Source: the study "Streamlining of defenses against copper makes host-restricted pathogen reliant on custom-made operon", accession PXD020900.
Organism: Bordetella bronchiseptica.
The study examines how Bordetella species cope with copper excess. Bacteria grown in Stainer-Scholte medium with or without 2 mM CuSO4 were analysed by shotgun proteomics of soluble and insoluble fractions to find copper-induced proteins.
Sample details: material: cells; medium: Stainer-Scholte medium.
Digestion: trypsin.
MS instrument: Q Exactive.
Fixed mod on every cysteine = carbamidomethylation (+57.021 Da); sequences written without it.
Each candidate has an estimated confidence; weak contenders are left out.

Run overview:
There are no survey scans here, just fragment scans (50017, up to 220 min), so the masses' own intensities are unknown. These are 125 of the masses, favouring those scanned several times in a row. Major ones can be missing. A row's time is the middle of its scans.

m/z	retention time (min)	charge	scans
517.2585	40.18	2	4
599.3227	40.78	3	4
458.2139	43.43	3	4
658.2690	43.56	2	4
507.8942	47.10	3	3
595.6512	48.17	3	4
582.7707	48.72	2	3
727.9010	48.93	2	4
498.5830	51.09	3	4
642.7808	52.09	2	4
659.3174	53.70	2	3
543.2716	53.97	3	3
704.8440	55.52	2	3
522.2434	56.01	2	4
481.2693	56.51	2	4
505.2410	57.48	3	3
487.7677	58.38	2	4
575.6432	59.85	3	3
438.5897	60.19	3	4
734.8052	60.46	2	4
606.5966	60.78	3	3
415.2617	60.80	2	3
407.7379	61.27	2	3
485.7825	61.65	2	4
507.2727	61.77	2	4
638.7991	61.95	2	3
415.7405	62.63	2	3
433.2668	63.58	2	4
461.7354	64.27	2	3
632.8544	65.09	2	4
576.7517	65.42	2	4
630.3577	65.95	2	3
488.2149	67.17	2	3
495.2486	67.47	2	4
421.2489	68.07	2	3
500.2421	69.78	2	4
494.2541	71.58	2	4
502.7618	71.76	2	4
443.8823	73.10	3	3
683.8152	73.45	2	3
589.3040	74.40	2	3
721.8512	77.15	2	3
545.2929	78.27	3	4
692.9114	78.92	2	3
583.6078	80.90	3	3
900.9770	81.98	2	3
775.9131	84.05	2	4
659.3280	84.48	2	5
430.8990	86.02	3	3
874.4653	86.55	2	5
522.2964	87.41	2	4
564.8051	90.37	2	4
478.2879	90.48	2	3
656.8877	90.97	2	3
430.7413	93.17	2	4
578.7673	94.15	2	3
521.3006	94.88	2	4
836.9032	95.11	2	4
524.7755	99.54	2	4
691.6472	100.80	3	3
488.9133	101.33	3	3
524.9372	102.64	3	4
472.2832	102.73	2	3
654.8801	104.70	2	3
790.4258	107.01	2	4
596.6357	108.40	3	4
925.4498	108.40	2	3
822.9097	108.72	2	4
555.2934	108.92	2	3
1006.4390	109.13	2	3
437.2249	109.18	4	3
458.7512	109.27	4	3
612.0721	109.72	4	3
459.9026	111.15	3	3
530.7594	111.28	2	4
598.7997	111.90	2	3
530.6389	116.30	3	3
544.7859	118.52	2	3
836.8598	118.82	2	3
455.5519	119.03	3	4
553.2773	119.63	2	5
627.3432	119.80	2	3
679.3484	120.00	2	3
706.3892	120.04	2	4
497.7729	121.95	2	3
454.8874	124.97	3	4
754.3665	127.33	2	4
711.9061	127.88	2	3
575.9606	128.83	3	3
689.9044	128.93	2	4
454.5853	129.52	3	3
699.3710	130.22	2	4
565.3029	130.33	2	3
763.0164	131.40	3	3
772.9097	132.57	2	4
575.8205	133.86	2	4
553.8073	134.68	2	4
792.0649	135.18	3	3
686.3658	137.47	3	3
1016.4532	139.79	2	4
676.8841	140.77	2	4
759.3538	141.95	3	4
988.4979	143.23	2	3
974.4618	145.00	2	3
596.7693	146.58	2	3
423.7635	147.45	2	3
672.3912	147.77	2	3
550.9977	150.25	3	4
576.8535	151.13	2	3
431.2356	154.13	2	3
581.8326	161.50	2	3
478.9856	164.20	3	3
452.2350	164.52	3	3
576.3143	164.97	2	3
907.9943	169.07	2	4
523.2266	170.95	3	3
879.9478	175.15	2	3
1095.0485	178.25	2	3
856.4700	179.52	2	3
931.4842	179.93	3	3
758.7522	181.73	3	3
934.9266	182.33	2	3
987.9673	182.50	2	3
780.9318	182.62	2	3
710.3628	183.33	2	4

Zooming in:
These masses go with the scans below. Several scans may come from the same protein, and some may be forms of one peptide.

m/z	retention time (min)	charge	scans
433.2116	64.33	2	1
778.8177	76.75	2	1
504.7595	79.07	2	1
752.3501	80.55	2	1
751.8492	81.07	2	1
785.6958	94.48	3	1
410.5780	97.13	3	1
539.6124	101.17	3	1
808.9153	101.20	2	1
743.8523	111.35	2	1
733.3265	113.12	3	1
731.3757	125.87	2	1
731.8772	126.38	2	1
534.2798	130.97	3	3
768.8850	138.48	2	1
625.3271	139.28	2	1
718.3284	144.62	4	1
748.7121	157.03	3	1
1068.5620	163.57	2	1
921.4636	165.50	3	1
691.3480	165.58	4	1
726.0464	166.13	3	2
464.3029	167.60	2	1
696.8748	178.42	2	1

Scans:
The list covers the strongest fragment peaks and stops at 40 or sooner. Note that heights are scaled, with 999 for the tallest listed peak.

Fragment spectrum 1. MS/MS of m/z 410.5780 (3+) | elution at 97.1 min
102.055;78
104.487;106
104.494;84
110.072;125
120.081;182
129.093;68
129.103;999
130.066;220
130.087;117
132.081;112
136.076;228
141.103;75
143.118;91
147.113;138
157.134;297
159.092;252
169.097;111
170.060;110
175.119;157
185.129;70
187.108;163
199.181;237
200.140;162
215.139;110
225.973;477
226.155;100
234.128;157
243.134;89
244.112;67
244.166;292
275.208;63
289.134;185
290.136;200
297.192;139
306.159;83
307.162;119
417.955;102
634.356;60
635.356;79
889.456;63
Ions assigned:
- y1 +R, 175.119
- y2 +M, 306.159
- y2-NH3, 289.134
Putative peptide: KIQARVDLMR
Estimated confidence: 60%
Other possibilities: n/a
Source protein: HindIII restriction endonuclease (L490_0037, A0ABR4R8F6), if the peptide is right

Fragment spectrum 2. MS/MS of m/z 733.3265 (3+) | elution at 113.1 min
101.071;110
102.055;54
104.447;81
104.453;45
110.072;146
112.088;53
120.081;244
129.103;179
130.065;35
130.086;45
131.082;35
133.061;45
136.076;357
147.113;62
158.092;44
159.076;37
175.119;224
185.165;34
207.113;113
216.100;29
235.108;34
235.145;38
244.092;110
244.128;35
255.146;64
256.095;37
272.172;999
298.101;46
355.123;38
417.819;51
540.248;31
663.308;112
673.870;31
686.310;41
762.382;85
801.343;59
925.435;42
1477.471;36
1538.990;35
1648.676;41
Ions assigned:
- y1 +R, 175.119
- y2 +P, 272.172
- y5 +FED, 663.308
- y6 +V, 762.382
- y7 +Y, 925.435
- b2 +KD, 244.128
- b6, 686.310
- b7 +D, 801.343
- y1-NH3, 158.092
- y2-NH3, 255.146
- b4-H2O 2+, 235.108
- b5-H2O, 540.248
- internal-GT-CO, 131.082
- internal-GT, 159.076
- internal-DQ-CO, 216.100
- internal-DQ, 244.092
- Q immonium, 101.071
- E immonium, 102.055
- R-NH3 immonium, 112.088
- F immonium, 120.081
- Y immonium, 136.076
Putative peptide: KDQDAQDQADGTYVFEDPR
Estimated confidence: 90%
Other possibilities: n/a
Source protein: GTPase Obg (obg, Q7WQL8)

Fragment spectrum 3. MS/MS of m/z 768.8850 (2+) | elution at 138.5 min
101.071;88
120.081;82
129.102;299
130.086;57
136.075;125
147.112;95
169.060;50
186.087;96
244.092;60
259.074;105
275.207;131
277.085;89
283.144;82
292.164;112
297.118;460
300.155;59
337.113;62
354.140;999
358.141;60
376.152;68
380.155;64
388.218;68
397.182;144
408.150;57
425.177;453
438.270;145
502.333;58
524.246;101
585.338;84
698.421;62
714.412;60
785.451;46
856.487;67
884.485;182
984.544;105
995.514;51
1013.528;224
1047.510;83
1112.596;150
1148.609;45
Ions assigned:
- y4, 502.333
- y6 +PD, 714.412
- y7 +A, 785.451
- y8 +A, 856.487
- y10 +GA, 984.544
- Q immonium, 101.071
- Y immonium, 136.075
Putative peptide: GSDQYGAAAPDITLR at M+2
Estimated confidence: 85%
Other possibilities: n/a
Source protein: GTPase Obg (obg, Q7WQL8)

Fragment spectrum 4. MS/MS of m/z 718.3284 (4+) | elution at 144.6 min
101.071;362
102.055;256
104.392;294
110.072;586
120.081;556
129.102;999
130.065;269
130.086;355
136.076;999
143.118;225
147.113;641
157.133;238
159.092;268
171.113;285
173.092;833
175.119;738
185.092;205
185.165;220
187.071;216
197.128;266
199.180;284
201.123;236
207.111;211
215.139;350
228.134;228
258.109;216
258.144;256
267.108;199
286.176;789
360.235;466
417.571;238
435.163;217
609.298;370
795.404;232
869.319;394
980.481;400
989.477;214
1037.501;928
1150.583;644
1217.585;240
Ions assigned:
- y1 +R, 175.119
- y3 +GK, 360.235
- y4 3+ +D, 159.092
- y8, 989.477
- y10 +LD, 1217.585
- y10 2+, 609.298
- b7, 869.319
- b7 2+, 435.163
- a2, 201.123
- internal-DAA, 258.109
- internal-AIT, 286.176
- E immonium, 102.055
- H immonium, 110.072
- F immonium, 120.081
Putative peptide: VEHDCNNLDAAAITELDETHFDGKR
Estimated confidence: 90%
Other possibilities: n/a
Source protein: N-acetyltransferase YedL (L490_2708, A0ABR4RJE8)

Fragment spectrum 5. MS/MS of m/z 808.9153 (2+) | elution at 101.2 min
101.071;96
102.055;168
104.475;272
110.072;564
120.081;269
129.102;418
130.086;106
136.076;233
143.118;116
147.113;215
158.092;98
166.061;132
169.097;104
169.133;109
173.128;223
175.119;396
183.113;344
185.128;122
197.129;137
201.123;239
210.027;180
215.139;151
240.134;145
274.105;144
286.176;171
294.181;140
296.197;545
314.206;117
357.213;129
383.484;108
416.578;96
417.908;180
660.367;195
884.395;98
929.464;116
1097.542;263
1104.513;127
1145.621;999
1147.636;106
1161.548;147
Ions assigned:
- y1 +K, 147.113
- y2 +F, 294.181
- y12, 1161.548
- b2 +VT, 201.123
- b3 +L, 314.206
- y1-H2O, 129.102
- y1-NH3, 130.086
- y12-CH4SO, 1097.542
- b2-H2O, 183.113
- b3-H2O, 296.197
- a2, 173.128
- internal-TLA, 286.176
- internal-TLAA, 357.213
- H immonium, 110.072
- F immonium, 120.081
Putative peptide: VTLAAGGAGGM[+15.9949]GNIHFK
Estimated confidence: 90%
Other possibilities: n/a
Source protein: GTPase Obg (obg, Q7WQL8)

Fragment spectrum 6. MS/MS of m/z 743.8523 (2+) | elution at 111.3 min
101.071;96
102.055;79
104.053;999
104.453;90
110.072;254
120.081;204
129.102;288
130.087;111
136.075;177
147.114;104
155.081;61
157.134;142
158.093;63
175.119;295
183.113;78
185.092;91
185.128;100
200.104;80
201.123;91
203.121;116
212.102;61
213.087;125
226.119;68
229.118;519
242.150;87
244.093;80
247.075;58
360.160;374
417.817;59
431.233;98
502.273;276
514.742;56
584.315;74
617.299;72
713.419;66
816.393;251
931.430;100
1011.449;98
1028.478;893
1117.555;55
Ions assigned:
- y1 +R, 175.119
- y3 +QQ, 431.233
- y4 +A, 502.273
- y5 +D, 617.299
- y7 +AQ, 816.393
- y8 +D, 931.430
- y9 +P, 1028.478
- y9 2+, 514.742
- b2 +LD, 229.118
- b3 +M, 360.160
- y1-NH3, 158.093
- y9-NH3, 1011.449
- a2, 201.123
- internal-PD-CO, 185.092
- internal-AQ, 200.104
- internal-PD, 213.087
- internal-QD, 244.093
- internal-DM, 247.075
- Q immonium, 101.071
- M immonium, 104.053
Putative peptide: LDMVPDAQDAQQR
Estimated confidence: 99%
Other possibilities: n/a
Source protein: GTPase Obg (obg, Q7WQL8)

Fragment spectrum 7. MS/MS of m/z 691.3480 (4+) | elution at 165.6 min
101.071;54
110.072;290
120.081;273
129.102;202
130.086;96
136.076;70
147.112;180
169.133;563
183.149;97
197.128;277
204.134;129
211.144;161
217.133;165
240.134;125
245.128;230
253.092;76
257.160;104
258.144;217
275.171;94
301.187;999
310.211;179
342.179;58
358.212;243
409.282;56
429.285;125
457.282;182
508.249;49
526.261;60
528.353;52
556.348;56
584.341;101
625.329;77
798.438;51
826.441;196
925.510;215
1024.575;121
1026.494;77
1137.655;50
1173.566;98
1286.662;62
Ions assigned:
- y1 +K, 147.112
- y2 +Q, 275.171
- y5 2+ +RHD, 342.179
- y8 +DLD, 1026.494
- y9 +F, 1173.566
- b2 +VP, 197.128
- y1-H2O, 129.102
- y1-NH3, 130.086
- y2-H2O, 257.160
- y2-NH3, 258.144
- a2, 169.133
- Q immonium, 101.071
- H immonium, 110.072
- F immonium, 120.081
Putative peptide: VPVGTVVHDADTGEVLFDLDRHDQK
Estimated confidence: 90%
Other possibilities: n/a
Source protein: GTPase Obg (obg, Q7WQL8)
Likely also present: FPLVVGANPSVPGK (2+), giving y2 204.134, b2 245.128, y3 301.187, b3 358.212, b4 457.282, b5 556.348, y6 584.341, y9 826.441, y10 925.510, y11 1024.575, y12 1137.655

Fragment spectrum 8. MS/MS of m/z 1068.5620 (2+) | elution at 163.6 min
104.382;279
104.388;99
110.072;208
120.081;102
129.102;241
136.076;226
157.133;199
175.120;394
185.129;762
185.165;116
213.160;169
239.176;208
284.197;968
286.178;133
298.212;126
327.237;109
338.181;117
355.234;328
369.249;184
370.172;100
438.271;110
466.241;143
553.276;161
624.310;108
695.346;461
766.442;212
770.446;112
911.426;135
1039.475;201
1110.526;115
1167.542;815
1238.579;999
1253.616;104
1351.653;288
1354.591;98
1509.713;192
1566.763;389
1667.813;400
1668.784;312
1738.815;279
Ions assigned:
- y1 +R, 175.120
- y2 +Y, 338.181
- y4 +GA, 466.241
- y5 +S, 553.276
- y6 +A, 624.310
- y7 +A, 695.346
- y9 +TD, 911.426
- y10 +Q, 1039.475
- y11 +A, 1110.526
- y12 +G, 1167.542
- y13 +A, 1238.579
- y14 +I, 1351.653
- y16 +GT, 1509.713
- y17 +G, 1566.763
- y18 +T, 1667.813
- y19 +A, 1738.815
- b2 +IA, 185.129
- b3 +V, 284.197
- b9-H2O, 766.442
- a2, 157.133
- internal-VL-CO, 185.165
- internal-VL, 213.160
- internal-LAT, 286.178
- internal-AVLA, 355.234
- Y immonium, 136.076
Putative peptide: IAVLATGGTIAGAQTDAASGAYR at M+1
Estimated confidence: 99%
Other possibilities: n/a
Source protein: L-asparaginase, type II (L490_4852, A0ABR4RGT9)

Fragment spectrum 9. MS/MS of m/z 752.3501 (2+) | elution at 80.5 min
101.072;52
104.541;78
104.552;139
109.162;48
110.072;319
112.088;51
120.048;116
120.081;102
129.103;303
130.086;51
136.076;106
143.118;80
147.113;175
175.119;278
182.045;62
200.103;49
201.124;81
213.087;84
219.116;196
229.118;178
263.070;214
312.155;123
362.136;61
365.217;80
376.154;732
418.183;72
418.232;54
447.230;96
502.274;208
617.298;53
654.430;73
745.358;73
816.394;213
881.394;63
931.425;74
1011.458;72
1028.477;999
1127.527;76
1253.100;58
Ions assigned:
- y1 +R, 175.119
- y4 +AQQ, 502.274
- y5 +D, 617.298
- y6 +Q, 745.358
- y7 +A, 816.394
- y8 +D, 931.425
- y9 +P, 1028.477
- b2 +LD, 229.118
- b3 +M[+15.9949], 376.154
- y9-NH3, 1011.458
- b3-CH4SO, 312.155
- a2, 201.124
- internal-AQ, 200.103
- internal-PD, 213.087
- internal-DM[+15.9949], 263.070
- internal-DM[+15.9949]V, 362.136
- Q immonium, 101.072
- R-NH3 immonium, 112.088
Putative peptide: LDM[+15.9949]VPDAQDAQQR at M+1
Estimated confidence: 99%
Other possibilities: n/a
Source protein: GTPase Obg (obg, Q7WQL8)

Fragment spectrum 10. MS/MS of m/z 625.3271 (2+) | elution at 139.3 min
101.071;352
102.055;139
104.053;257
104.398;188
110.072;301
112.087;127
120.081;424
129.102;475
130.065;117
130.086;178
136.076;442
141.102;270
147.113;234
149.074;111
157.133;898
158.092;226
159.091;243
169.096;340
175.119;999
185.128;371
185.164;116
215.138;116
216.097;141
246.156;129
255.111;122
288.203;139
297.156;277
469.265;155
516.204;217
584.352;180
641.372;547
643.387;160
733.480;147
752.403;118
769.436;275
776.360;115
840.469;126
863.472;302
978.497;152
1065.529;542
Ions assigned:
- y1 +R, 175.119
- y2 +L, 288.203
- y5 +NQL, 643.387
- y7 +GY, 863.472
- y8 +D, 978.497
- y9 +S, 1065.529
- b2 +AL, 185.128
- y1-NH3, 158.092
- a2, 157.133
- Q immonium, 101.071
- R-NH3 immonium, 112.087
- Y immonium, 136.076
Putative peptide: ALSDGYNQLLR
Estimated confidence: 99%
Other possibilities: n/a
Source protein: PF06097 family protein (L490_0612, A0ABR4RLX5)

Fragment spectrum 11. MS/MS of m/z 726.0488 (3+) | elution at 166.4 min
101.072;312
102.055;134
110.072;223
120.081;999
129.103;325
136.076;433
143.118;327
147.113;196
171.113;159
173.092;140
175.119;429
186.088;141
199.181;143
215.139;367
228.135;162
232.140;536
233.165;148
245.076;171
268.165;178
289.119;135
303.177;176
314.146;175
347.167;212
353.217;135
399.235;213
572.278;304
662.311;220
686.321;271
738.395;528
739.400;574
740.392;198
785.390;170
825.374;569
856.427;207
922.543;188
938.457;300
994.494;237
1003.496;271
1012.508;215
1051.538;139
Ions assigned:
- y1 +R, 175.119
- y2 +Q, 303.177
- y5 +TEE, 662.311
- y6 +Y, 825.374
- y7 +L, 938.457
- y8 +L, 1051.538
- b10, 1012.508
- b10-H2O, 994.494
- Q immonium, 101.072
- E immonium, 102.055
- Y immonium, 136.076
Putative peptide: TESARPTPATILLYTEEQR
Estimated confidence: 90%
Other possibilities: n/a
Source protein: N-acetyltransferase YedL (L490_2708, A0ABR4RJE8)

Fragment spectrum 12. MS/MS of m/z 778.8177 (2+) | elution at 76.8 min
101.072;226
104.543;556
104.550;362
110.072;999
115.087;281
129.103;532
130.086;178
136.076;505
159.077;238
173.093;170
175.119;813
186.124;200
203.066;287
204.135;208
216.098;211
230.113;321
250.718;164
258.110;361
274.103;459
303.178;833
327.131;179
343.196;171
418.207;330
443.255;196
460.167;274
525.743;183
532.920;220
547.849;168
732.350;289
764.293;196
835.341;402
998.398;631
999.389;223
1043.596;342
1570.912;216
Ions assigned:
- y1 +R, 175.119
- y2 +Q, 303.178
- y3 +D, 418.207
- y6 +ECG, 764.293
- y7 +A, 835.341
- y8 +Y, 998.398
- b2 +SD, 203.066
- b3 +A, 274.103
- b5 +AD, 460.167
- b4-H2O, 327.131
- internal-DAA, 258.110
- Q immonium, 101.072
- Y immonium, 136.076
Putative peptide: SDAADVYAECGDQR
Estimated confidence: 99%
Other possibilities: n/a
Source protein: HindIII restriction endonuclease (L490_0037, A0ABR4R8F6)

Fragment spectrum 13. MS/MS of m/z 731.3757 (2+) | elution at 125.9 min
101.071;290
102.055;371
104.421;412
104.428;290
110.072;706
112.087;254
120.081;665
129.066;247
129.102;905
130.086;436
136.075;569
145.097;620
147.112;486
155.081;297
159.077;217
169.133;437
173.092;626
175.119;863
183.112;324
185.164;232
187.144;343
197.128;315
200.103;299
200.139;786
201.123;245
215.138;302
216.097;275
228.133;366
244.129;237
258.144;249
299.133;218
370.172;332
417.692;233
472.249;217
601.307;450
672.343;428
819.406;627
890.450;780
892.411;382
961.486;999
Ions assigned:
- y1 +R, 175.119
- y6, 601.307
- y7 +A, 672.343
- y8 +F, 819.406
- y9 +A, 890.450
- y10 +A, 961.486
- b2 +TA, 173.092
- b3 +A, 244.129
- b2-H2O, 155.081
- b5-H2O, 370.172
- a2, 145.097
- internal-AG-CO, 101.071
- internal-AG, 129.066
- internal-AS, 159.077
- internal-ASG, 216.097
- internal-SGI, 258.144
- internal-SPN, 299.133
- R-NH3 immonium, 112.087
- F immonium, 120.081
Putative peptide: TAASGIAAFASPNAGR
Estimated confidence: 99%
Other possibilities: n/a
Source protein: L-asparaginase, type II (L490_4852, A0ABR4RGT9)

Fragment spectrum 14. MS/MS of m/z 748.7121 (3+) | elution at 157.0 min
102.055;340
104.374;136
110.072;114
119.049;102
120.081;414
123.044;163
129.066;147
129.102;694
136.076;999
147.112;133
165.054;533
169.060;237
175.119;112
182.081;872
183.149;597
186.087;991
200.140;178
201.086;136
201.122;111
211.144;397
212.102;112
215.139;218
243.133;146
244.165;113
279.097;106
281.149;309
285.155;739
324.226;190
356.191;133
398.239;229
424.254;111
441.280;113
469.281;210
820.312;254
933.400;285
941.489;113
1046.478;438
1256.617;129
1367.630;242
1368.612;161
Ions assigned: nothing assigned
Putative peptide: unassigned

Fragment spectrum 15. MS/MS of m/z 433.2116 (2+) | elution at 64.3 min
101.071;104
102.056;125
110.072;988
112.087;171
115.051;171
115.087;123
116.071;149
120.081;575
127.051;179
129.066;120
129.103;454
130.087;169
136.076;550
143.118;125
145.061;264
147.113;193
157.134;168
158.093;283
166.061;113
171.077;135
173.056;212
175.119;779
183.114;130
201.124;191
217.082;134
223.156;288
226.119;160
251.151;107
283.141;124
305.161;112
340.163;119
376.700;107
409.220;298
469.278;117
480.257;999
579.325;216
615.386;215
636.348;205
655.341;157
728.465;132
Ions assigned:
- y1 +R, 175.119
- y3 +SF, 409.220
- y4 +A, 480.257
- y5 +V, 579.325
- y6 +G, 636.348
- b2 +GG, 115.051
- y1-NH3, 158.093
- y2-NH3, 305.161
- R-NH3 immonium, 112.087
- F immonium, 120.081
Putative peptide: GGN[+0.9840]GVASFR
Estimated confidence: 98%
Other possibilities: n/a
Source protein: GTPase Obg (obg, Q7WQL8)

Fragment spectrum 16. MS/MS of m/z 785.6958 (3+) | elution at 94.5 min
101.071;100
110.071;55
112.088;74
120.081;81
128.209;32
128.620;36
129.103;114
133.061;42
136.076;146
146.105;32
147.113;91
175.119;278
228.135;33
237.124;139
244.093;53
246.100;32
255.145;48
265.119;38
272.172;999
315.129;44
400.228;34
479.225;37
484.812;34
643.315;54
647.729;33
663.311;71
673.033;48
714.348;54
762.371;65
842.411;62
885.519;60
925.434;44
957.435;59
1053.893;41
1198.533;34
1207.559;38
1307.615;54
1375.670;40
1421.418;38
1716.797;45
Ions assigned:
- y1 +R, 175.119
- y2 +P, 272.172
- y5 +FED, 663.311
- y6 +V, 762.371
- y7 +Y, 925.434
- y10 +DGT, 1198.533
- b3 +RKD, 400.228
- b5 +QD, 643.315
- b6 +A, 714.348
- b7 +Q, 842.411
- b8 +D, 957.435
- b8 2+, 479.225
- y2-NH3, 255.145
- internal-TY-CO, 237.124
- internal-DQ, 244.093
- internal-TY, 265.119
- internal-QDA, 315.129
- Q immonium, 101.071
- R-NH3 immonium, 112.088
- F immonium, 120.081
- Y immonium, 136.076
Putative peptide: RKDQDAQDQADGTYVFEDPR at M+1
Estimated confidence: 99%
Other possibilities: n/a
Source protein: GTPase Obg (obg, Q7WQL8)

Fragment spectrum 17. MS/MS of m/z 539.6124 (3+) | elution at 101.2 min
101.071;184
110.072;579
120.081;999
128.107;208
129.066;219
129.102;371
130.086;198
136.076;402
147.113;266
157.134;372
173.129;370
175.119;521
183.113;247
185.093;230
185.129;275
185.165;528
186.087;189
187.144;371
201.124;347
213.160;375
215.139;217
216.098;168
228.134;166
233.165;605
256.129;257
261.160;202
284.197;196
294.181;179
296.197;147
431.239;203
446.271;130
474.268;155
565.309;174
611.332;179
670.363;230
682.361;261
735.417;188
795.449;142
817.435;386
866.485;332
Same neutral mass as scan 5, in a different charge state and at about the same time. Shared peaks include scan 5's b2, y1 and y2.
Ions assigned:
- y1 +K, 147.113
- y2 +F, 294.181
- y3 +H, 431.239
- b2 +VT, 201.124
- y1-H2O, 129.102
- y1-NH3, 130.086
- b2-H2O, 183.113
- b3-H2O, 296.197
- a2, 173.129
- internal-AGG, 186.087
- H immonium, 110.072
- F immonium, 120.081
Putative peptide: VTLAAGGAGGM[+15.9949]GNIHFK
Estimated confidence: 90%
Other possibilities: n/a
Source protein: GTPase Obg (obg, Q7WQL8)
Likely also present: LVALAHALDR (2+), giving y1 175.119, b2 213.160, b3 284.197, y4 474.268, y6 682.361, y7 795.449, y8 866.485

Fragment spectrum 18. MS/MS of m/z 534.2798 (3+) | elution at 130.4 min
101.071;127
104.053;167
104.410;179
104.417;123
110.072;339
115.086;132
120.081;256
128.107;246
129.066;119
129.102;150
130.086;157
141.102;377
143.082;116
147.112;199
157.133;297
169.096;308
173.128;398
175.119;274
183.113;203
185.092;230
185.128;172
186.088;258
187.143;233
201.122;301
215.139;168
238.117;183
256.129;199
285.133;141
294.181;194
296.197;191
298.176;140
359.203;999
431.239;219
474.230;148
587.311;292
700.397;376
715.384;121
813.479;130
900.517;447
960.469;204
Against scan 17, the neutral mass is about 16.00 Da lighter. Shared peaks include that scan's b2, y1, y2 and y3.
Ions assigned:
- y1 +K, 147.112
- y2 +F, 294.181
- y3 +H, 431.239
- y6 +GNI, 715.384
- y9 +GGM, 960.469
- b2 +VT, 201.122
- y1-H2O, 129.102
- y1-NH3, 130.086
- b2-H2O, 183.113
- b3-H2O, 296.197
- a2, 173.128
- internal-AGG, 186.088
- M immonium, 104.053
- H immonium, 110.072
- F immonium, 120.081
Putative peptide: VTLAAGGAGGMGNIHFK
Estimated confidence: 90%
Other possibilities: n/a
Source protein: GTPase Obg (obg, Q7WQL8)

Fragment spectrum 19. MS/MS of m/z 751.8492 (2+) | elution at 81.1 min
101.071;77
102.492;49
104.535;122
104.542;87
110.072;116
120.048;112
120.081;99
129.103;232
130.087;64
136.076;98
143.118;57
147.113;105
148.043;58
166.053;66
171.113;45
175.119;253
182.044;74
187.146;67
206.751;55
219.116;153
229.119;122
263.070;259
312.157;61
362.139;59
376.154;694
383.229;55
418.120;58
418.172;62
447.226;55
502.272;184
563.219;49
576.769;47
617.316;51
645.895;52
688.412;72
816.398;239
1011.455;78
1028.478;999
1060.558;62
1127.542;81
Compared with scan 6, the neutral mass is about 15.99 Da heavier. Recurring here: scan 6's b2, y1, y4, y7 and y9. Moved by the same mass: that scan's b3 to 376.154.
Ions assigned:
- y1 +R, 175.119
- y4 +AQQ, 502.272
- y7 +AQD, 816.398
- y9 +PD, 1028.478
- y10 +V, 1127.542
- b2 +LD, 229.119
- b3 +M[+15.9949], 376.154
- y9-NH3, 1011.455
- b3-CH4SO, 312.157
- internal-DM[+15.9949], 263.070
- internal-DM[+15.9949]V, 362.139
- Q immonium, 101.071
Putative peptide: LDM[+15.9949]VPDAQDAQQR
Estimated confidence: 99%
Other possibilities: n/a
Source protein: GTPase Obg (obg, Q7WQL8)

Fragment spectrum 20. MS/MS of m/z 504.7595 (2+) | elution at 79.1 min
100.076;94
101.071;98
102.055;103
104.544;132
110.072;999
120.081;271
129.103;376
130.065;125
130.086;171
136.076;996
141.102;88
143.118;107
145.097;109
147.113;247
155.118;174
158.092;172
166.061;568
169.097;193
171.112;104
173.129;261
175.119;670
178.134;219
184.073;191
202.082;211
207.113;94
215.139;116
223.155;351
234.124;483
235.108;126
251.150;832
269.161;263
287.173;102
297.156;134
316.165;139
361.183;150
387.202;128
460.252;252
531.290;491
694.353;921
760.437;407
Ions assigned:
- y1 +R, 175.119
- y3 +AD, 361.183
- y4 +V, 460.252
- y5 +A, 531.290
- y6 +Y, 694.353
- b3 +GGS, 202.082
- y1-NH3, 158.092
- b3-H2O, 184.073
- b4-H2O, 297.156
- Y immonium, 136.076
Putative peptide: GGSIYAVADR
Estimated confidence: 99%
Other possibilities: n/a
Source protein: GTPase Obg (obg, Q7WQL8)

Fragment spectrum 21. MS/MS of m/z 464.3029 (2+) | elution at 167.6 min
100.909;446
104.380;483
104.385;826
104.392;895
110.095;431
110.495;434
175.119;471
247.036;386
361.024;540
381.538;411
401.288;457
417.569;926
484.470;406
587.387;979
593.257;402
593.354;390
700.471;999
Ions assigned:
- y1 +R, 175.119
- y3 +LL, 401.288
- y5 +SV, 587.387
- y6 +L, 700.471
Putative peptide: GAVLSVLLR
Estimated confidence: 99%
Other possibilities: n/a
Source protein: N-acetyltransferase YedL (L490_2708, A0ABR4RJE8)

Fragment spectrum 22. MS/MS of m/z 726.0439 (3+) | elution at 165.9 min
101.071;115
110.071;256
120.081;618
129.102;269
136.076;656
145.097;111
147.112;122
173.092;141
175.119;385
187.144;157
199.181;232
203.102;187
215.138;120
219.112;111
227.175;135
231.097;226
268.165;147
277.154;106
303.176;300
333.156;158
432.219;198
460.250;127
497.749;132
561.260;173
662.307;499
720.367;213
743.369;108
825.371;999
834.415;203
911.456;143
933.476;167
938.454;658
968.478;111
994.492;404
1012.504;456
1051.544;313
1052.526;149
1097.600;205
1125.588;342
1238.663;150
Same precursor as scan 11. The peaks in common include scan 11's b10, y1, y2, y5, y6, y7 and y8.
Ions assigned:
- y1 +R, 175.119
- y2 +Q, 303.176
- y3 +E, 432.219
- y4 +E, 561.260
- y5 +T, 662.307
- y6 +Y, 825.371
- y7 +L, 938.454
- y8 +L, 1051.544
- b2 +TE, 231.097
- b7, 743.369
- b9 +PA, 911.456
- b10 +T, 1012.504
- b11 +I, 1125.588
- b12 +L, 1238.663
- b10-H2O, 994.492
- b10-H2O 2+, 497.749
- a2, 203.102
- parent-NH3 3+, 720.367
- internal-AT-CO, 145.097
- internal-AT, 173.092
- internal-TI-CO, 187.144
- internal-IL-CO, 199.181
- internal-TI, 215.138
- internal-IL, 227.175
- internal-LY, 277.154
- Q immonium, 101.071
- Y immonium, 136.076
Putative peptide: TESARPTPATILLYTEEQR
Estimated confidence: 99%
Other possibilities: n/a
Source protein: N-acetyltransferase YedL (L490_2708, A0ABR4RJE8)

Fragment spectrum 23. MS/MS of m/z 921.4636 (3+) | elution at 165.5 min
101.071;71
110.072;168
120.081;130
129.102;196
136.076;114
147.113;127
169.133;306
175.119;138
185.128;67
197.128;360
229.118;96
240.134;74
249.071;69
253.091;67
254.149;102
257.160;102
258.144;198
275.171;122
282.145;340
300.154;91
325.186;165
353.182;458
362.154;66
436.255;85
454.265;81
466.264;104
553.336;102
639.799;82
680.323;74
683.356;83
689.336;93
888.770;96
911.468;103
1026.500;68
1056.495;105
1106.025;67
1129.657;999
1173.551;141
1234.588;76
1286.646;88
The same neutral mass as scan 7, at another charge and at about the same time. Shared peaks include scan 7's b2, y1, y2, y8 and y9.
Ions assigned:
- y1 +K, 147.113
- y2 +Q, 275.171
- y5 +RHD, 683.356
- y7 +LD, 911.468
- y8 +D, 1026.500
- y9 +F, 1173.551
- y10 +L, 1286.646
- b2 +VP, 197.128
- b5 +VGT, 454.265
- b6 +V, 553.336
- b14 2+, 689.336
- y1-H2O, 129.102
- y2-H2O, 257.160
- y2-NH3, 258.144
- b5-H2O, 436.255
- b14-H2O 2+, 680.323
- a2, 169.133
- internal-PVG, 254.149
- Q immonium, 101.071
- H immonium, 110.072
- F immonium, 120.081
Putative peptide: VPVGTVVHDADTGEVLFDLDRHDQK
Estimated confidence: 90%
Other possibilities: n/a
Source protein: GTPase Obg (obg, Q7WQL8)

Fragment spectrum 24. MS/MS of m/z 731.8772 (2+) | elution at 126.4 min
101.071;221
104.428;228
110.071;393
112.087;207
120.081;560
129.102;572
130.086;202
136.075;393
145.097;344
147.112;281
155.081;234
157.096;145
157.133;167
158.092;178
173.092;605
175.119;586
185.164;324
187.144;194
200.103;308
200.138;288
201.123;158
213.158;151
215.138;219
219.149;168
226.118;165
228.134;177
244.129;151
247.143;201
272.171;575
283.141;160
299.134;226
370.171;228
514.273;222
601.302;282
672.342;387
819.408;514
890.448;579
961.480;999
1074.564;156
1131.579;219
Ions assigned:
- y1 +R, 175.119
- y5, 514.273
- y6 +S, 601.302
- y7 +A, 672.342
- y8 +F, 819.408
- y9 +A, 890.448
- y10 +A, 961.480
- y11 +I, 1074.564
- y12 +G, 1131.579
- b2 +TA, 173.092
- b3 +A, 244.129
- y1-NH3, 158.092
- b2-H2O, 155.081
- b3-H2O, 226.118
- b5-H2O, 370.171
- a2, 145.097
- internal-PNA, 283.141
- internal-SPN, 299.134
- R-NH3 immonium, 112.087
- F immonium, 120.081
Putative peptide: TAASGIAAFASPNAGR at M+1
Estimated confidence: 99%
Other possibilities: n/a
Source protein: L-asparaginase, type II (L490_4852, A0ABR4RGT9)

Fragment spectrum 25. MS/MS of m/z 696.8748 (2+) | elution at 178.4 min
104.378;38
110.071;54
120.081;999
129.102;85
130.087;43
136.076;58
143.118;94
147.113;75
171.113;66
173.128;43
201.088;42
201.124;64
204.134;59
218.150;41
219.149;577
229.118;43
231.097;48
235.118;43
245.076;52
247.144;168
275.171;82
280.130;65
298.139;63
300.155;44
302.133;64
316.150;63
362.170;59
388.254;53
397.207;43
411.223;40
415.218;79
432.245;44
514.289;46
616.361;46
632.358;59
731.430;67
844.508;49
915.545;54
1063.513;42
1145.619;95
Ions assigned:
- y1 +K, 147.113
- y2 +G, 204.134
- y3 +A, 275.171
- y4 +I, 388.254
- y6 +EV, 616.361
- b2 +FV, 247.144
- b3 +D, 362.170
- y1-H2O, 129.102
- y1-NH3, 130.087
- a2, 219.149
- internal-EA, 201.088
- internal-EV-CO, 201.124
- internal-EV, 229.118
- internal-DE, 245.076
- internal-EAT, 302.133
- internal-EATI, 415.218
- F immonium, 120.081
Putative peptide: FVDEATIEVIAGK at M+1
Estimated confidence: 99%
Other possibilities: n/a
Source protein: GTPase Obg (obg, Q7WQL8)

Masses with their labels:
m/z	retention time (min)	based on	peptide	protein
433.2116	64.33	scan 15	GGN[+0.9840]GVASFR	obg
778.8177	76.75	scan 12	SDAADVYAECGDQR	HindIII restriction endonuclease (A0ABR4R8F6)
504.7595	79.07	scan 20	GGSIYAVADR	obg
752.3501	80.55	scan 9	LDM[+15.9949]VPDAQDAQQR at M+1	obg
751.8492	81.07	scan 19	LDM[+15.9949]VPDAQDAQQR	obg
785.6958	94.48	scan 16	RKDQDAQDQADGTYVFEDPR at M+1	obg
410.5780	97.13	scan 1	KIQARVDLMR (uncertain)	HindIII restriction endonuclease (A0ABR4R8F6), if the peptide is right
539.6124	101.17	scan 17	VTLAAGGAGGM[+15.9949]GNIHFK	obg
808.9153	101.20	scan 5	VTLAAGGAGGM[+15.9949]GNIHFK	obg
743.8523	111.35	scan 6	LDMVPDAQDAQQR	obg
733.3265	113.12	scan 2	KDQDAQDQADGTYVFEDPR	obg
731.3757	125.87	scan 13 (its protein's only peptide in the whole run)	TAASGIAAFASPNAGR	L-asparaginase, type II (A0ABR4RGT9) (rests on one peptide)
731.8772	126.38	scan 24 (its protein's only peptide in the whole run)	TAASGIAAFASPNAGR at M+1	L-asparaginase, type II (A0ABR4RGT9) (rests on one peptide)
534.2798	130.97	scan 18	VTLAAGGAGGMGNIHFK	obg
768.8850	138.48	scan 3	GSDQYGAAAPDITLR at M+2	obg
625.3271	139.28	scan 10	ALSDGYNQLLR	PF06097 family protein (A0ABR4RLX5)
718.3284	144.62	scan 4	VEHDCNNLDAAAITELDETHFDGKR	N-acetyltransferase YedL (A0ABR4RJE8)
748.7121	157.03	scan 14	unassigned	-
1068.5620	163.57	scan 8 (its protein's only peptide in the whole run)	IAVLATGGTIAGAQTDAASGAYR at M+1	L-asparaginase, type II (A0ABR4RGT9) (rests on one peptide)
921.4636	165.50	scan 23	VPVGTVVHDADTGEVLFDLDRHDQK	obg
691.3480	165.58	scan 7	VPVGTVVHDADTGEVLFDLDRHDQK	obg
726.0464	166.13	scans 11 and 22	TESARPTPATILLYTEEQR	N-acetyltransferase YedL (A0ABR4RJE8)
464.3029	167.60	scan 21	GAVLSVLLR	N-acetyltransferase YedL (A0ABR4RJE8)
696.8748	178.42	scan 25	FVDEATIEVIAGK at M+1	obg

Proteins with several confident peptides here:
- Scans 2, 3, 5, 6, 7, 9, 15, 16, 17, 18, 19, 20, 23 and 25: 9 peptides of GTPase Obg (obg, Q7WQL8). These scans cover residues 3-24, 42-51, 75-131, 290-302 and 340-359 of its 377 residues.
- Scans 4, 11, 21 and 22: 3 peptides of N-acetyltransferase YedL (L490_2708, A0ABR4RJE8). These scans cover residues 2-20, 58-82 and 114-122 of its 156 residues.
- Scans 8, 13 and 24: 2 peptides of L-asparaginase, type II (L490_4852, A0ABR4RGT9). These scans cover residues 9-31 and 170-185 of its 333 residues.